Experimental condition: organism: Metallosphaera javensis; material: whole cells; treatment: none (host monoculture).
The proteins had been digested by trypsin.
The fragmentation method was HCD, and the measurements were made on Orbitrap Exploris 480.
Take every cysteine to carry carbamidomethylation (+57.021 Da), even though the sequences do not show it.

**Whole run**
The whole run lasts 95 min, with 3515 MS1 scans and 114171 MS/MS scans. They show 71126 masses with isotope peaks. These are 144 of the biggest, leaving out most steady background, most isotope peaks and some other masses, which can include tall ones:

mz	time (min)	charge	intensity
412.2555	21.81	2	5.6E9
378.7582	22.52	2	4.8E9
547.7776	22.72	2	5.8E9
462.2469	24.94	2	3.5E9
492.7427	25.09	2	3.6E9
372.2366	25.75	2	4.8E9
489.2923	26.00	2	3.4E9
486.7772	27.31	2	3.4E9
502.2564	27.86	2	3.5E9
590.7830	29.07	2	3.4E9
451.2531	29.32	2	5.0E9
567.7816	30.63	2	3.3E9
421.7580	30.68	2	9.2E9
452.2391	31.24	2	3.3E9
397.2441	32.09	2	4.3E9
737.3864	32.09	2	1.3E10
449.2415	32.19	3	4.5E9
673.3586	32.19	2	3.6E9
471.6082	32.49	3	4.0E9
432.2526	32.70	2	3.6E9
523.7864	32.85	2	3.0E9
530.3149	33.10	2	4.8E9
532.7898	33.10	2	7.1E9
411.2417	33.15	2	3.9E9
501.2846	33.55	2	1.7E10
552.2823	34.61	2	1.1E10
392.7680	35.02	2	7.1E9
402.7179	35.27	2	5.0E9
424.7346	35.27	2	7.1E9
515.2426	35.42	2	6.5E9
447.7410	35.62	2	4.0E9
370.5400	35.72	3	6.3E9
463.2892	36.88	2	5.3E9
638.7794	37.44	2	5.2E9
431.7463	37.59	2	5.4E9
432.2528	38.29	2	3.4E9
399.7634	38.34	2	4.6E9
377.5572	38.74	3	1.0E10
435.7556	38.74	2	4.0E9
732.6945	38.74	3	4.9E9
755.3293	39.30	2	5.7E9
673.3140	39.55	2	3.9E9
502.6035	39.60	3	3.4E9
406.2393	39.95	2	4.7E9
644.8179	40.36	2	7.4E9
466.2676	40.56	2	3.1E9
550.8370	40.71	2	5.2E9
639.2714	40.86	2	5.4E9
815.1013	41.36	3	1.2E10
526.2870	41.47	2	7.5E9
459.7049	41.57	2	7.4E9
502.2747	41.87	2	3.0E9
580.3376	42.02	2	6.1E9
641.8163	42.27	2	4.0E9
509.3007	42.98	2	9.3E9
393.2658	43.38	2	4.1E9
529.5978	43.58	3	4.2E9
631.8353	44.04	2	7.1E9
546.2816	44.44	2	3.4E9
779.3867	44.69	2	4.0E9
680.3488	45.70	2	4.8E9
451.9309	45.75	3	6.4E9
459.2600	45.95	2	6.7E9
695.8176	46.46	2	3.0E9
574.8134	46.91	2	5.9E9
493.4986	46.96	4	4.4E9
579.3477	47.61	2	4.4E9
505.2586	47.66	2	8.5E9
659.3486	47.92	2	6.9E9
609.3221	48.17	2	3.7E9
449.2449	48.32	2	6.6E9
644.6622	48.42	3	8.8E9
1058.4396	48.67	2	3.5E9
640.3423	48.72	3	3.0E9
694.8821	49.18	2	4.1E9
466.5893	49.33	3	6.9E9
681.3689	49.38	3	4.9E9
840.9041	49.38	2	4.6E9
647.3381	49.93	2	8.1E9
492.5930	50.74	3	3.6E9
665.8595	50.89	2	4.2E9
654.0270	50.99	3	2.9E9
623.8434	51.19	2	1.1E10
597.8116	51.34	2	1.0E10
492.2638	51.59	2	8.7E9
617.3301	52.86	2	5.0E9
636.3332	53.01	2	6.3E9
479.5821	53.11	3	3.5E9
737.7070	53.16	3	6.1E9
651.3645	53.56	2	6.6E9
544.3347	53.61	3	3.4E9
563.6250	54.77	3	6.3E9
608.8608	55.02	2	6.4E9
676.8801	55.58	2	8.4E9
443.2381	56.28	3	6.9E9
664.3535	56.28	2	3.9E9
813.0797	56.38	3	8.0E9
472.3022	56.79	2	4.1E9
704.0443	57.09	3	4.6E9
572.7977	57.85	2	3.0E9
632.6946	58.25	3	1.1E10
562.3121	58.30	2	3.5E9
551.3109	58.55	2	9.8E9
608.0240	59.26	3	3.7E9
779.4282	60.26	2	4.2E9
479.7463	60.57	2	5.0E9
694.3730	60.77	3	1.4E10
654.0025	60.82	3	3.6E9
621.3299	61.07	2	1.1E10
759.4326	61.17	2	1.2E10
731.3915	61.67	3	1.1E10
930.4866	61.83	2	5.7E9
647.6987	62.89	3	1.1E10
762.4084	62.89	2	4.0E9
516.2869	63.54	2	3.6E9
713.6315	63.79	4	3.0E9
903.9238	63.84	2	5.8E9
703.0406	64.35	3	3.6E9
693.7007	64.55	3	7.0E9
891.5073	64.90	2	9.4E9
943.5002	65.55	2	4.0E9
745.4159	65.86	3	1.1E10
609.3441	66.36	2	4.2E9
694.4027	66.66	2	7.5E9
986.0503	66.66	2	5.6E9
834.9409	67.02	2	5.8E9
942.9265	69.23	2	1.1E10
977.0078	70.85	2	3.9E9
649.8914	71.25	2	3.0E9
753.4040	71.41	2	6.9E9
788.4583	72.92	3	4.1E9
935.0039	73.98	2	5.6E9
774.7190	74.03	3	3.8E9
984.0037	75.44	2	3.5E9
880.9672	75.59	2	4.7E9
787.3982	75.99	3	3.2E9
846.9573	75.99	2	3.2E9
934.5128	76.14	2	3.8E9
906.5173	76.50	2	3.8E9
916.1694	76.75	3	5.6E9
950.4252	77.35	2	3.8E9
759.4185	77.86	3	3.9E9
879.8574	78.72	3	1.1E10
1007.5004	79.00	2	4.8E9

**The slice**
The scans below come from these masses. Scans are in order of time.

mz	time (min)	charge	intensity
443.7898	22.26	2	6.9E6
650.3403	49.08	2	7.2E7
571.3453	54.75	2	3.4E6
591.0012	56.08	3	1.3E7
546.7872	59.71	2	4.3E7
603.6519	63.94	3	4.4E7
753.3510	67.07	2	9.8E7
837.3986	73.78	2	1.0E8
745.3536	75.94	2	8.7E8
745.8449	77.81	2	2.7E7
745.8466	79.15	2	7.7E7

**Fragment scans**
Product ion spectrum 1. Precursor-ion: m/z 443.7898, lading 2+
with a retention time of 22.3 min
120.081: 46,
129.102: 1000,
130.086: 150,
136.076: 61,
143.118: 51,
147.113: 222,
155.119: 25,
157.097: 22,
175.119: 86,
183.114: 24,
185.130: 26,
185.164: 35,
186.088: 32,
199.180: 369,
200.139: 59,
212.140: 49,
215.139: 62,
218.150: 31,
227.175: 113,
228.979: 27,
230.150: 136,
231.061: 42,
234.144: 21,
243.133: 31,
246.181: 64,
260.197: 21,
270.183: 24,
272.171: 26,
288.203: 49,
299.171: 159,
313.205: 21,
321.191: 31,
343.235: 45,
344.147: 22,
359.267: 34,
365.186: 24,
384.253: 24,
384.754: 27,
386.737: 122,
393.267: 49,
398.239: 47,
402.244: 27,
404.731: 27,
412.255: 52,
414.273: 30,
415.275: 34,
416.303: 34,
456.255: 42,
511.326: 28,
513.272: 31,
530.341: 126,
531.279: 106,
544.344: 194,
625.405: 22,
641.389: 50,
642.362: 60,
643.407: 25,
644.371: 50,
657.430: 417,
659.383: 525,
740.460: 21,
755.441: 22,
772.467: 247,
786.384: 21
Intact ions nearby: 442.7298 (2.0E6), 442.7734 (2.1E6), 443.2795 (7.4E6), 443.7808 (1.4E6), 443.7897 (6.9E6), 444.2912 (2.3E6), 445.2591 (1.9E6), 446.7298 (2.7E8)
Candidate sequences:
  TKIGQLVK, probability 99%
Interpreted peaks:
y_1 +K: 147.113
y_2 +V: 246.181
y_3 +L: 359.267
y_5 +GQ: 544.344
y_6 +I: 657.430
y_7^2 +K: 393.267
b_2 +TK: 230.150
b_3 +I: 343.235
b_7: 740.460
y_1-H2O: 129.102
y_1-NH3: 130.086
y_7-NH3^2: 384.754
b_2-H2O: 212.140
int(IGQ): 299.171
int(GQLV): 398.239
int(IGQL): 412.255

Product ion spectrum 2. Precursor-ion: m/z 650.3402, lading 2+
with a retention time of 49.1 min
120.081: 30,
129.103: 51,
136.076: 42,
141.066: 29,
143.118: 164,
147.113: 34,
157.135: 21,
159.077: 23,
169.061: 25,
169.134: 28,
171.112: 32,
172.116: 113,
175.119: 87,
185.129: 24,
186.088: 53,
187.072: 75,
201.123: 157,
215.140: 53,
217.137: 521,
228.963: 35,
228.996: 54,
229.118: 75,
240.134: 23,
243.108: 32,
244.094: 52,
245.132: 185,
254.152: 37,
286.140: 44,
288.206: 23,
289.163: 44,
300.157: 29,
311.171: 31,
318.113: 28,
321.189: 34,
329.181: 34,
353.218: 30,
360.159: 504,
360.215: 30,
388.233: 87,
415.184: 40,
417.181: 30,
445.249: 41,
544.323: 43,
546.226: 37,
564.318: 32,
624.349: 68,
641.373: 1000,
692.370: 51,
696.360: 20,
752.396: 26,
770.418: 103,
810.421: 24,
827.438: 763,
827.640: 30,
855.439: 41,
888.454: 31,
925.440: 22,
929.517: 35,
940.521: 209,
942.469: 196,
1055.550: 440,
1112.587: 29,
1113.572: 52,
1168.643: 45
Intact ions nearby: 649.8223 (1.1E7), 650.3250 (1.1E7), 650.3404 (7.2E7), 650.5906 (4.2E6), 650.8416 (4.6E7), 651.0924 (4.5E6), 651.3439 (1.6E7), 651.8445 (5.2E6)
Candidate sequences:
  MLDIGEPGVVGGR, probability 99%
Interpreted peaks:
y_1 +R: 175.119
y_3 +GG: 289.163
y_4 +V: 388.233
y_6 +GV: 544.323
y_7 +P: 641.373
y_7^2: 321.189
y_8 +E: 770.418
y_9 +G: 827.438
y_10 +I: 940.521
y_11 +D: 1055.550
y_12 +L: 1168.643
b_2 +ML: 245.132
b_3 +D: 360.159
y_7-NH3: 624.349
a_2: 217.137
int(IG-CO): 143.118
int(GE-CO): 159.077
int(GE-H2O): 169.061
int(IG): 171.112
int(GE): 187.072
int(LD-CO): 201.123
int(LD): 229.118
int(PGV): 254.152
int(DIG): 286.140
int(IGE): 300.157
int(PGVV): 353.218
int(DIGE): 415.184

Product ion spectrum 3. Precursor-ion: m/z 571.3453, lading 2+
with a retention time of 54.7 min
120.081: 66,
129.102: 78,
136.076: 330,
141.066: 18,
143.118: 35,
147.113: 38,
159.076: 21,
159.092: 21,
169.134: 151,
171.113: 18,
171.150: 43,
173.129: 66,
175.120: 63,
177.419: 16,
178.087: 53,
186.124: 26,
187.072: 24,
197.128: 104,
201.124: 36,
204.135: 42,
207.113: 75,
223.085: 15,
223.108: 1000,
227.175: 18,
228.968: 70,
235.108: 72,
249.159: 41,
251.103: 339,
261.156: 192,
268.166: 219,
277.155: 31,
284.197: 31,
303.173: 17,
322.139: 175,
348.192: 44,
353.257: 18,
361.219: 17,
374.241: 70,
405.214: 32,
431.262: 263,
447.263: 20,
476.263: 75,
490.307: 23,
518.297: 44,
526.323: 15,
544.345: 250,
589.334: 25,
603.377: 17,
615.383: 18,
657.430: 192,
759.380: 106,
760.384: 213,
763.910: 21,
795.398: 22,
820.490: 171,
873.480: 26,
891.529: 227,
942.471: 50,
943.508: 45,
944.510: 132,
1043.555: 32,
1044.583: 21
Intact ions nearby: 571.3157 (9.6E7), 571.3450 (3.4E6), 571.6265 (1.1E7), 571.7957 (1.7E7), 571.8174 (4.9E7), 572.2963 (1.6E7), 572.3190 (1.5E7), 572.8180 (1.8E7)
Candidate sequences: no confident match
Part of the spectrum fits: SYAYILGLGGK [z=2] - y_1 147.113, y_2 204.135, b_2 251.103, y_3 261.156, b_3 322.139, y_4 374.241, y_5 431.262, y_6 544.345, y_7 657.430, y_8 820.490, y_9 891.529

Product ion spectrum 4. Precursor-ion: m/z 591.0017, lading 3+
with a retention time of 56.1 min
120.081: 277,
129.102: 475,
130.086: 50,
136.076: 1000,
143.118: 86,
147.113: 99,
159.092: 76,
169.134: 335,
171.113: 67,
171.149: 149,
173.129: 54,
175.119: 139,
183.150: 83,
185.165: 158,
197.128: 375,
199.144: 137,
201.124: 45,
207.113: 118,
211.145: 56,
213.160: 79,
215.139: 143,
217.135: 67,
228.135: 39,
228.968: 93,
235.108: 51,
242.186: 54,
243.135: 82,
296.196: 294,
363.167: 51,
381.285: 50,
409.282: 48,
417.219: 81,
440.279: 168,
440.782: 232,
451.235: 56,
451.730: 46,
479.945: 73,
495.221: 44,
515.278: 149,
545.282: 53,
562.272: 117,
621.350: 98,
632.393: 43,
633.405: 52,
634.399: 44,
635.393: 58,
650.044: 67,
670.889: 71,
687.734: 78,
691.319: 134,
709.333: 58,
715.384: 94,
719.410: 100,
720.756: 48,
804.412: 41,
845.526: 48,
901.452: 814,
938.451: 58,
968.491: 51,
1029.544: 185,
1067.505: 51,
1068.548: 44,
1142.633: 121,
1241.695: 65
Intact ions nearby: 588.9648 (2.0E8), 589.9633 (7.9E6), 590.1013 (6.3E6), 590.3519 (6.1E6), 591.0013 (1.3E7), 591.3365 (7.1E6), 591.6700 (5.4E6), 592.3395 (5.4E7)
Candidate sequences:
  LGYPVVIKPIEGSWGR, probability 99%
Interpreted peaks:
y_1 +R: 175.119
y_5: 562.272
y_6 +E: 691.319
y_7 +I: 804.412
y_8 +P: 901.452
y_8^2: 451.235
y_9 +K: 1029.544
y_9^2: 515.278
y_10 +I: 1142.633
y_11 +V: 1241.695
y_11^2: 621.350
y_12^2 +V: 670.889
y_13^2 +P: 719.410
y_13^3: 479.945
b_2 +LG: 171.113
a_2: 143.118
int(PV-CO): 169.134
int(VV-CO): 171.149
int(PI-CO): 183.150
int(VI-CO): 185.165
int(PV): 197.128
int(VV): 199.144
int(PI): 211.145
int(VI): 213.160
int(IE-CO): 215.139
int(IK): 242.186
int(IE): 243.135
int(PVV): 296.196
int(PVVI): 409.282
imm(Y): 136.076
imm(W): 159.092

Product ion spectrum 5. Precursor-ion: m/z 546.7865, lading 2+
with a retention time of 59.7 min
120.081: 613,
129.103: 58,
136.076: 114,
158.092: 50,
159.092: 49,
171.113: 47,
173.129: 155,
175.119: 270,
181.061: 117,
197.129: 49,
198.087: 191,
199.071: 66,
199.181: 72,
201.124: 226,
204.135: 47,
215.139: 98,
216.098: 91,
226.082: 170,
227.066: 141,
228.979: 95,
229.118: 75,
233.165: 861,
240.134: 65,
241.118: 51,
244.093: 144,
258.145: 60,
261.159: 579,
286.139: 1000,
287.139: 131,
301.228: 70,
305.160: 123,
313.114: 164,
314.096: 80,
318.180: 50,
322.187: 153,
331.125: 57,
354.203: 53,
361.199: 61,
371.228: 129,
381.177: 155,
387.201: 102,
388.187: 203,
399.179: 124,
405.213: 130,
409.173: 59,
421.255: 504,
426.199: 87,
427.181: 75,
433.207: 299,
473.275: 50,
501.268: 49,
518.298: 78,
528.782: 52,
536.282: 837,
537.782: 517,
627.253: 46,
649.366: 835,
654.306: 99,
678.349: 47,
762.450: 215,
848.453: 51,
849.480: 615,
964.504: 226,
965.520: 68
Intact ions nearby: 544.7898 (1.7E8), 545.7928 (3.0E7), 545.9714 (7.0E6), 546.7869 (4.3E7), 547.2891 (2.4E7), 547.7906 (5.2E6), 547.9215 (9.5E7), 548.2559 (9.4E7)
Candidate sequences:
  QDSLIDVFR, probability 99%
Interpreted peaks:
y_1 +R: 175.119
y_2 +F: 322.187
y_3 +V: 421.255
y_4 +D: 536.282
y_5 +I: 649.366
y_6 +L: 762.450
y_7 +S: 849.480
y_8 +D: 964.504
b_2 +QD: 244.093
b_3 +S: 331.125
y_1-NH3: 158.092
y_2-NH3: 305.160
b_2-H2O: 226.082
b_2-NH3: 227.066
b_3-H2O: 313.114
b_3-NH3: 314.096
b_4-H2O: 426.199
b_4-NH3: 427.181
b_6-H2O: 654.306
a_2: 216.098
precursor-H2O^2: 537.782
int(SL-CO): 173.129
int(SL): 201.124
int(ID): 229.118
imm(F): 120.081

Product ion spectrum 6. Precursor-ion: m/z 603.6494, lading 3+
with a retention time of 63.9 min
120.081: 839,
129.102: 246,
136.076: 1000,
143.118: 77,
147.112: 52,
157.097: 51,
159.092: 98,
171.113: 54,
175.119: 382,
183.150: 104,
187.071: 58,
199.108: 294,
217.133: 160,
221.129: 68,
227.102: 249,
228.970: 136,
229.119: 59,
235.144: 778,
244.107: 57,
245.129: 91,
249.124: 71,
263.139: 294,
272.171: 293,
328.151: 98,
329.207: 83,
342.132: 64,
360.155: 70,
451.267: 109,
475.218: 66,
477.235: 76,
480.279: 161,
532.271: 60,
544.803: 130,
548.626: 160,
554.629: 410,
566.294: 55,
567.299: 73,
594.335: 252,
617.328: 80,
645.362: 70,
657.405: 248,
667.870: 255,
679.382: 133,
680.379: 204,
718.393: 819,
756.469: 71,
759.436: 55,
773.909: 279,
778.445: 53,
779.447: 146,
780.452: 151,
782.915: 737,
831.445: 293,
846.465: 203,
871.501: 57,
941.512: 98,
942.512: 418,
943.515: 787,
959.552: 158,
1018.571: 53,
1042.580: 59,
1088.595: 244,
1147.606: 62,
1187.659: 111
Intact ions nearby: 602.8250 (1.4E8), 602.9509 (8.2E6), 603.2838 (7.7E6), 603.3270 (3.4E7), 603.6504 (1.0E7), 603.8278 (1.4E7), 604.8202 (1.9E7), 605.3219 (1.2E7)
Candidate sequences:
  FPETFVEISK[Methyl]ELAER, probability 85%
Interpreted peaks:
y_1 +R: 175.119
y_5: 617.328
y_6 +K[Methyl]: 759.436
y_7 +S: 846.465
y_8 +I: 959.552
y_8^2: 480.279
y_9 +E: 1088.595
y_9^2: 544.803
y_10 +V: 1187.659
y_10^2: 594.335
y_11^2 +F: 667.870
y_12^2 +T: 718.393
y_13^2 +E: 782.915
y_14^2 +P: 831.445
y_14^3: 554.629
b_2 +FP: 245.129
b_4 +ET: 475.218
y_13-H2O^2: 773.909
a_2: 217.133
int(PE-CO): 199.108
int(TF-CO): 221.129
int(PE): 227.102
int(VE): 229.119
int(TF): 249.124
int(PET): 328.151
int(ETFV): 477.235
imm(F): 120.081

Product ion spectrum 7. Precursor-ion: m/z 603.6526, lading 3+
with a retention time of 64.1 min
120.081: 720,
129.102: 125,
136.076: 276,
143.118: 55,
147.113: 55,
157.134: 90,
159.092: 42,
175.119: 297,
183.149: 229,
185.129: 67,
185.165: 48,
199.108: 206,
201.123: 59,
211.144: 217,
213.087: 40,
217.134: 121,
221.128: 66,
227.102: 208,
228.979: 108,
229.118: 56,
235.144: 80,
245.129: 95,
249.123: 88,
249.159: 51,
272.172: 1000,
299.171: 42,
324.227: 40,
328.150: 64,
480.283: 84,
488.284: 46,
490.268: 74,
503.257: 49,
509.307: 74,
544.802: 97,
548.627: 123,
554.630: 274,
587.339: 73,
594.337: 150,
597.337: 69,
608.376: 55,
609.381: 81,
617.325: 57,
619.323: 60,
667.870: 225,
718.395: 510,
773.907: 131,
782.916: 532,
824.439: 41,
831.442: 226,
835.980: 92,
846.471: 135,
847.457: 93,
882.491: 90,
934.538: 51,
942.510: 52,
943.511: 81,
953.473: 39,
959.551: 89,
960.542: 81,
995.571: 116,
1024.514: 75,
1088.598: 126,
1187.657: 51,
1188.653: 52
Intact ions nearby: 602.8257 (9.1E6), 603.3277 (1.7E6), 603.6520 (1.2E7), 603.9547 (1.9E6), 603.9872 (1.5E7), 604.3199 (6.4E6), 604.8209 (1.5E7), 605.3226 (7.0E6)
The same precursor as scan 6 and at about the same time. Shared peaks include that scan's y_9^2, y_10, y_10^2, y_11^2, y_12^2, y_13^2, y_14^2 and y_14^3.
Candidate sequences:
  FPETFVEISK[Methyl]ELAER, probability 85%
Interpreted peaks:
y_1 +R: 175.119
y_4 +LAE: 488.284
y_5 +E: 617.325
y_7 +SK[Methyl]: 846.471
y_8 +I: 959.551
y_8^2: 480.283
y_9 +E: 1088.598
y_9^2: 544.802
y_10 +V: 1187.657
y_10^2: 594.337
y_11^2 +F: 667.870
y_12^2 +T: 718.395
y_13^2 +E: 782.916
y_14^2 +P: 831.442
y_14^3: 554.630
b_2 +FP: 245.129
y_13-H2O^2: 773.907
a_2: 217.134
int(LA-CO): 157.134
int(LA): 185.129
int(PE-CO): 199.108
int(IS): 201.123
int(TF-CO): 221.128
int(PE): 227.102
int(VE): 229.118
int(TF): 249.123
int(PET): 328.150
imm(F): 120.081
y_10 M+1: 1188.653

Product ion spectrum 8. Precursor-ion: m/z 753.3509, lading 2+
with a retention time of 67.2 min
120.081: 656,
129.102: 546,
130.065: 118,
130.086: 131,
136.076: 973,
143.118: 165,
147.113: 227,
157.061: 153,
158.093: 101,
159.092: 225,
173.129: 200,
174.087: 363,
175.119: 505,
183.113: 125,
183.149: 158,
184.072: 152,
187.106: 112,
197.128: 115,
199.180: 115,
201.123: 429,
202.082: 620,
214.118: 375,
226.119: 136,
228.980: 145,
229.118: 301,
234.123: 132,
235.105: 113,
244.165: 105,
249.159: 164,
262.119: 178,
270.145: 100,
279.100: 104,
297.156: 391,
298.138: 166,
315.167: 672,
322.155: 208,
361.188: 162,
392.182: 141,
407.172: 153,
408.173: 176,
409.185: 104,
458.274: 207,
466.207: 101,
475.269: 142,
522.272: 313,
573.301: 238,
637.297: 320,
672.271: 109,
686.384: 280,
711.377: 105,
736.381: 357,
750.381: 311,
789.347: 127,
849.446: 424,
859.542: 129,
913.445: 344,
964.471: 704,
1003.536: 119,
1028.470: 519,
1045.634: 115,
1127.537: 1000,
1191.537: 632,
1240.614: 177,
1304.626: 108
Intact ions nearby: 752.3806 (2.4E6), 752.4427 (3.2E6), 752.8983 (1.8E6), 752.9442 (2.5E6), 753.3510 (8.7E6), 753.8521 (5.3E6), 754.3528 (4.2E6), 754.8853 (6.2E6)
Candidate sequences:
  NSLYDYLDSIM[Oxidation]R, probability 99%
Interpreted peaks:
y_1 +R: 175.119
y_2 +M[Oxidation]: 322.155
y_4 +SI: 522.272
y_5 +D: 637.297
y_6 +L: 750.381
y_7 +Y: 913.445
y_8 +D: 1028.470
y_9 +Y: 1191.537
y_10 +L: 1304.626
b_2 +NS: 202.082
b_3 +L: 315.167
y_1-NH3: 158.093
y_4-CH4SO: 458.274
y_5-CH4SO: 573.301
y_6-CH4SO: 686.384
y_7-CH4SO: 849.446
y_8-CH4SO: 964.471
y_9-CH4SO: 1127.537
y_10-CH4SO: 1240.614
b_2-H2O: 184.072
b_3-H2O: 297.156
b_3-NH3: 298.138
a_2: 174.087
int(LYD): 392.182
imm(Y): 136.076

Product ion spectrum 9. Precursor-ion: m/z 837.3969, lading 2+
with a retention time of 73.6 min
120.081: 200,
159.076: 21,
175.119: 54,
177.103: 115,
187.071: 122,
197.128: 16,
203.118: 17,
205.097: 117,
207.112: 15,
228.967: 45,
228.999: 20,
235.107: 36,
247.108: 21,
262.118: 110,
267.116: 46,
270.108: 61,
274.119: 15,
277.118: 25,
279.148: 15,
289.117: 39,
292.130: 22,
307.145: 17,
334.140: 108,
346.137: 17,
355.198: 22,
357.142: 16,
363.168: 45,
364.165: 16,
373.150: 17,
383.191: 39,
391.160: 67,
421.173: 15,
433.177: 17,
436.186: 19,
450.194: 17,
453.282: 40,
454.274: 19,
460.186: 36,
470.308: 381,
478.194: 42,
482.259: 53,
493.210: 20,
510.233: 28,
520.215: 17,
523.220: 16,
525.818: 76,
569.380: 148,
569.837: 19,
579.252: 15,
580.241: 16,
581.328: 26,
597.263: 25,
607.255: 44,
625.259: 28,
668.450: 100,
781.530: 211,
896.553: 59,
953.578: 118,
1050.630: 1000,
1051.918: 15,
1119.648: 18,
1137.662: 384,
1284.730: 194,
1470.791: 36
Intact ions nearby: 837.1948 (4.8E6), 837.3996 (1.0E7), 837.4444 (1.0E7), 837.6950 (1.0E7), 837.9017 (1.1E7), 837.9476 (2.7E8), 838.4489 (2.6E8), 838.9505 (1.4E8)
Candidate sequences: unassigned

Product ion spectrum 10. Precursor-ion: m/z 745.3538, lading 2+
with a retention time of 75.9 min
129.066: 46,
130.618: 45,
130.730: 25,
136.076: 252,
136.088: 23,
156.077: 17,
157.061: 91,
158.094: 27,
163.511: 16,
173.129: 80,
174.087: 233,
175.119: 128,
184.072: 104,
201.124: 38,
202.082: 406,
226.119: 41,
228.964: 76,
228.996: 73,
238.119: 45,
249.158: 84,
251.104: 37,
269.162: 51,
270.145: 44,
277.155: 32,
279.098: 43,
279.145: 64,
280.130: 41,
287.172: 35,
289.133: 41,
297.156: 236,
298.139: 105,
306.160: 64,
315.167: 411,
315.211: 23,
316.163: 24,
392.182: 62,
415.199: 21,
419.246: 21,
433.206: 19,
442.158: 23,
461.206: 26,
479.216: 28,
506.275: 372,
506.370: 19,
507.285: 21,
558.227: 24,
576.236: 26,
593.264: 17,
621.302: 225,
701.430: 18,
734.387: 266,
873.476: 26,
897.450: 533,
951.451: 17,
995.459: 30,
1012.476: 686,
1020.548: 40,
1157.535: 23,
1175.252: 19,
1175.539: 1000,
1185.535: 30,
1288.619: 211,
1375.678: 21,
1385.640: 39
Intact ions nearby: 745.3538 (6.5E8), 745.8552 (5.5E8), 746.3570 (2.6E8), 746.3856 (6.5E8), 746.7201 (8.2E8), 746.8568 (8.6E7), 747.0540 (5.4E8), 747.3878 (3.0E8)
Against scan 8, this peptide measures about 15.99 Da lighter. The peaks in common include scan 8's b_2, b_3 and y_1. Shifted by that mass: that scan's y_2 to 306.160, y_4 to 506.275, y_5 to 621.302, y_6 to 734.387, y_7 to 897.450.
Candidate sequences:
  NSLYDYLDSIMR, probability 99%
Interpreted peaks:
y_1 +R: 175.119
y_2 +M: 306.160
y_3 +I: 419.246
y_4 +S: 506.275
y_5 +D: 621.302
y_6 +L: 734.387
y_7 +Y: 897.450
y_8 +D: 1012.476
y_9 +Y: 1175.539
y_10 +L: 1288.619
b_2 +NS: 202.082
b_3 +L: 315.167
y_1-NH3: 158.094
y_2-NH3: 289.133
y_8-NH3: 995.459
y_9-H2O: 1157.535
b_2-H2O: 184.072
b_3-H2O: 297.156
b_3-NH3: 298.139
b_4-NH3: 461.206
a_2: 174.087
a_3: 287.172
int(SL-CO): 173.129
int(SL): 201.124
int(LY-CO): 249.158
int(YD-CO): 251.104
int(LY): 277.155
int(YD): 279.098
int(LYD): 392.182
int(YDY): 442.158
int(SLYD): 479.216
imm(Y): 136.076

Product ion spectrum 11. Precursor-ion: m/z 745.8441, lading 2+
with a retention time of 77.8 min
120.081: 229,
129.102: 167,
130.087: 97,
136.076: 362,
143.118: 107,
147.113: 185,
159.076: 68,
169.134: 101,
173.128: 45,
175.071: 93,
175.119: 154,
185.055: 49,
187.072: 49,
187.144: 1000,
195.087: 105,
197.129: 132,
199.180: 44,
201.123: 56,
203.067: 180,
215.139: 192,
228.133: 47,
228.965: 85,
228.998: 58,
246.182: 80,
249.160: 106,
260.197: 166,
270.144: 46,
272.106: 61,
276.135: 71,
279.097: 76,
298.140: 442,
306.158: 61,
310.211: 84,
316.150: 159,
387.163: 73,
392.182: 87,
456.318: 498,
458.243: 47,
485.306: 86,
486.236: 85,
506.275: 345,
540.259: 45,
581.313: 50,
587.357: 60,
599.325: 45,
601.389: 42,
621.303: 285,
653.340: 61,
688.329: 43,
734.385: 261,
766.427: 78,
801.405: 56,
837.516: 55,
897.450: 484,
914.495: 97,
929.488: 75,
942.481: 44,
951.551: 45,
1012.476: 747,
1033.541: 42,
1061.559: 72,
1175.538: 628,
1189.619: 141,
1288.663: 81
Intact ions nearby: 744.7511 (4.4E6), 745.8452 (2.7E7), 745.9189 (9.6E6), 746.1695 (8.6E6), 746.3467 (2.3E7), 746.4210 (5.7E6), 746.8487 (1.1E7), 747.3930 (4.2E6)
Against scan 10, the neutral mass is about 0.98 Da heavier. Recurring here: scan 10's y_1, y_2, y_4, y_5, y_6, y_7, y_8 and y_9. Moved by the same mass: scan 10's b_2 to 203.067, b_3 to 316.150.
Candidate sequences:
  N[Deamidated]SLYDYLDSIMR, probability 98%
Interpreted peaks:
y_1 +R: 175.119
y_2 +M: 306.158
y_4 +SI: 506.275
y_5 +D: 621.303
y_6 +L: 734.385
y_7 +Y: 897.450
y_8 +D: 1012.476
y_9 +Y: 1175.538
y_11^2 +SL: 688.329
b_2 +N[Deamidated]S: 203.067
b_3 +L: 316.150
b_2-H2O: 185.055
b_3-H2O: 298.140
a_2: 175.071
int(SL-CO): 173.128
int(SL): 201.123
int(YD): 279.097
int(LYD): 392.182
imm(Y): 136.076

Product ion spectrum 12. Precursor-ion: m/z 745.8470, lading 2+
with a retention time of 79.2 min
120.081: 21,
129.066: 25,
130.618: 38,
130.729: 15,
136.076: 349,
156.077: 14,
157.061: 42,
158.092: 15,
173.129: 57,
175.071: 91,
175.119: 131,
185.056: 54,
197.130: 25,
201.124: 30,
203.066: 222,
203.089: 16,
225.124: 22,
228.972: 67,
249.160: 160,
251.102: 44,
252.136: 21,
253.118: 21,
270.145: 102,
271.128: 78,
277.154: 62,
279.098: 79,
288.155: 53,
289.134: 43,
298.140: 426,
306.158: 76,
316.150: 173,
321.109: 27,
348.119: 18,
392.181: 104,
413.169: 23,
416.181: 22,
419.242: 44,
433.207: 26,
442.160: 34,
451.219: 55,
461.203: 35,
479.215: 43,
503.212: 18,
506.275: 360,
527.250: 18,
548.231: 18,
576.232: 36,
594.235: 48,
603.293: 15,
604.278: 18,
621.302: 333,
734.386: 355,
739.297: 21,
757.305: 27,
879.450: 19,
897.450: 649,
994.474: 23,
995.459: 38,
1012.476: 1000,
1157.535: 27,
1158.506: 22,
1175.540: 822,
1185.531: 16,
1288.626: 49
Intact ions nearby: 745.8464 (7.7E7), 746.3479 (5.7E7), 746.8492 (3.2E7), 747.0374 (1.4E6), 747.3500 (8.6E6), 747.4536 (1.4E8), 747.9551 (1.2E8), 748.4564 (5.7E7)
The same precursor as scan 11. The peaks in common include scan 11's y_1, y_2, y_4, y_5, y_6, y_7, y_8 and y_9.
Candidate sequences:
  N[Deamidated]SLYDYLDSIMR, probability 99%
Interpreted peaks:
y_1 +R: 175.119
y_2 +M: 306.158
y_3 +I: 419.242
y_4 +S: 506.275
y_5 +D: 621.302
y_6 +L: 734.386
y_7 +Y: 897.450
y_8 +D: 1012.476
y_9 +Y: 1175.540
y_10 +L: 1288.626
b_2 +N[Deamidated]S: 203.066
b_3 +L: 316.150
b_4 +Y: 479.215
b_5 +D: 594.235
b_6 +Y: 757.305
b_10: 1185.531
y_1-NH3: 158.092
y_2-NH3: 289.134
y_5-H2O: 603.293
y_5-NH3: 604.278
y_8-H2O: 994.474
y_8-NH3: 995.459
y_9-H2O: 1157.535
y_9-NH3: 1158.506
b_2-H2O: 185.056
b_3-H2O: 298.140
b_4-H2O: 461.203
b_5-H2O: 576.232
b_6-H2O: 739.297
a_2: 175.071
a_3: 288.155
a_4: 451.219
int(SL-CO): 173.129
int(SL): 201.124
int(LY-CO): 249.160
int(YD-CO): 251.102
int(LY): 277.154
int(YD): 279.098
int(LYD): 392.181
int(YDY): 442.160
imm(Y): 136.076

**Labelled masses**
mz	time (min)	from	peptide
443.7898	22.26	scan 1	TKIGQLVK
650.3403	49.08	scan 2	MLDIGEPGVVGGR
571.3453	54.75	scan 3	unknown
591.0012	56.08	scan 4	LGYPVVIKPIEGSWGR
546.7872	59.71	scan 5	QDSLIDVFR
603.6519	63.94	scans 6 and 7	FPETFVEISK[Methyl]ELAER
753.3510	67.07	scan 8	NSLYDYLDSIM[Oxidation]R
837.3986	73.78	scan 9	unknown
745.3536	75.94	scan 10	NSLYDYLDSIMR
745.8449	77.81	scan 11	N[Deamidated]SLYDYLDSIMR
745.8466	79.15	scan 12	N[Deamidated]SLYDYLDSIMR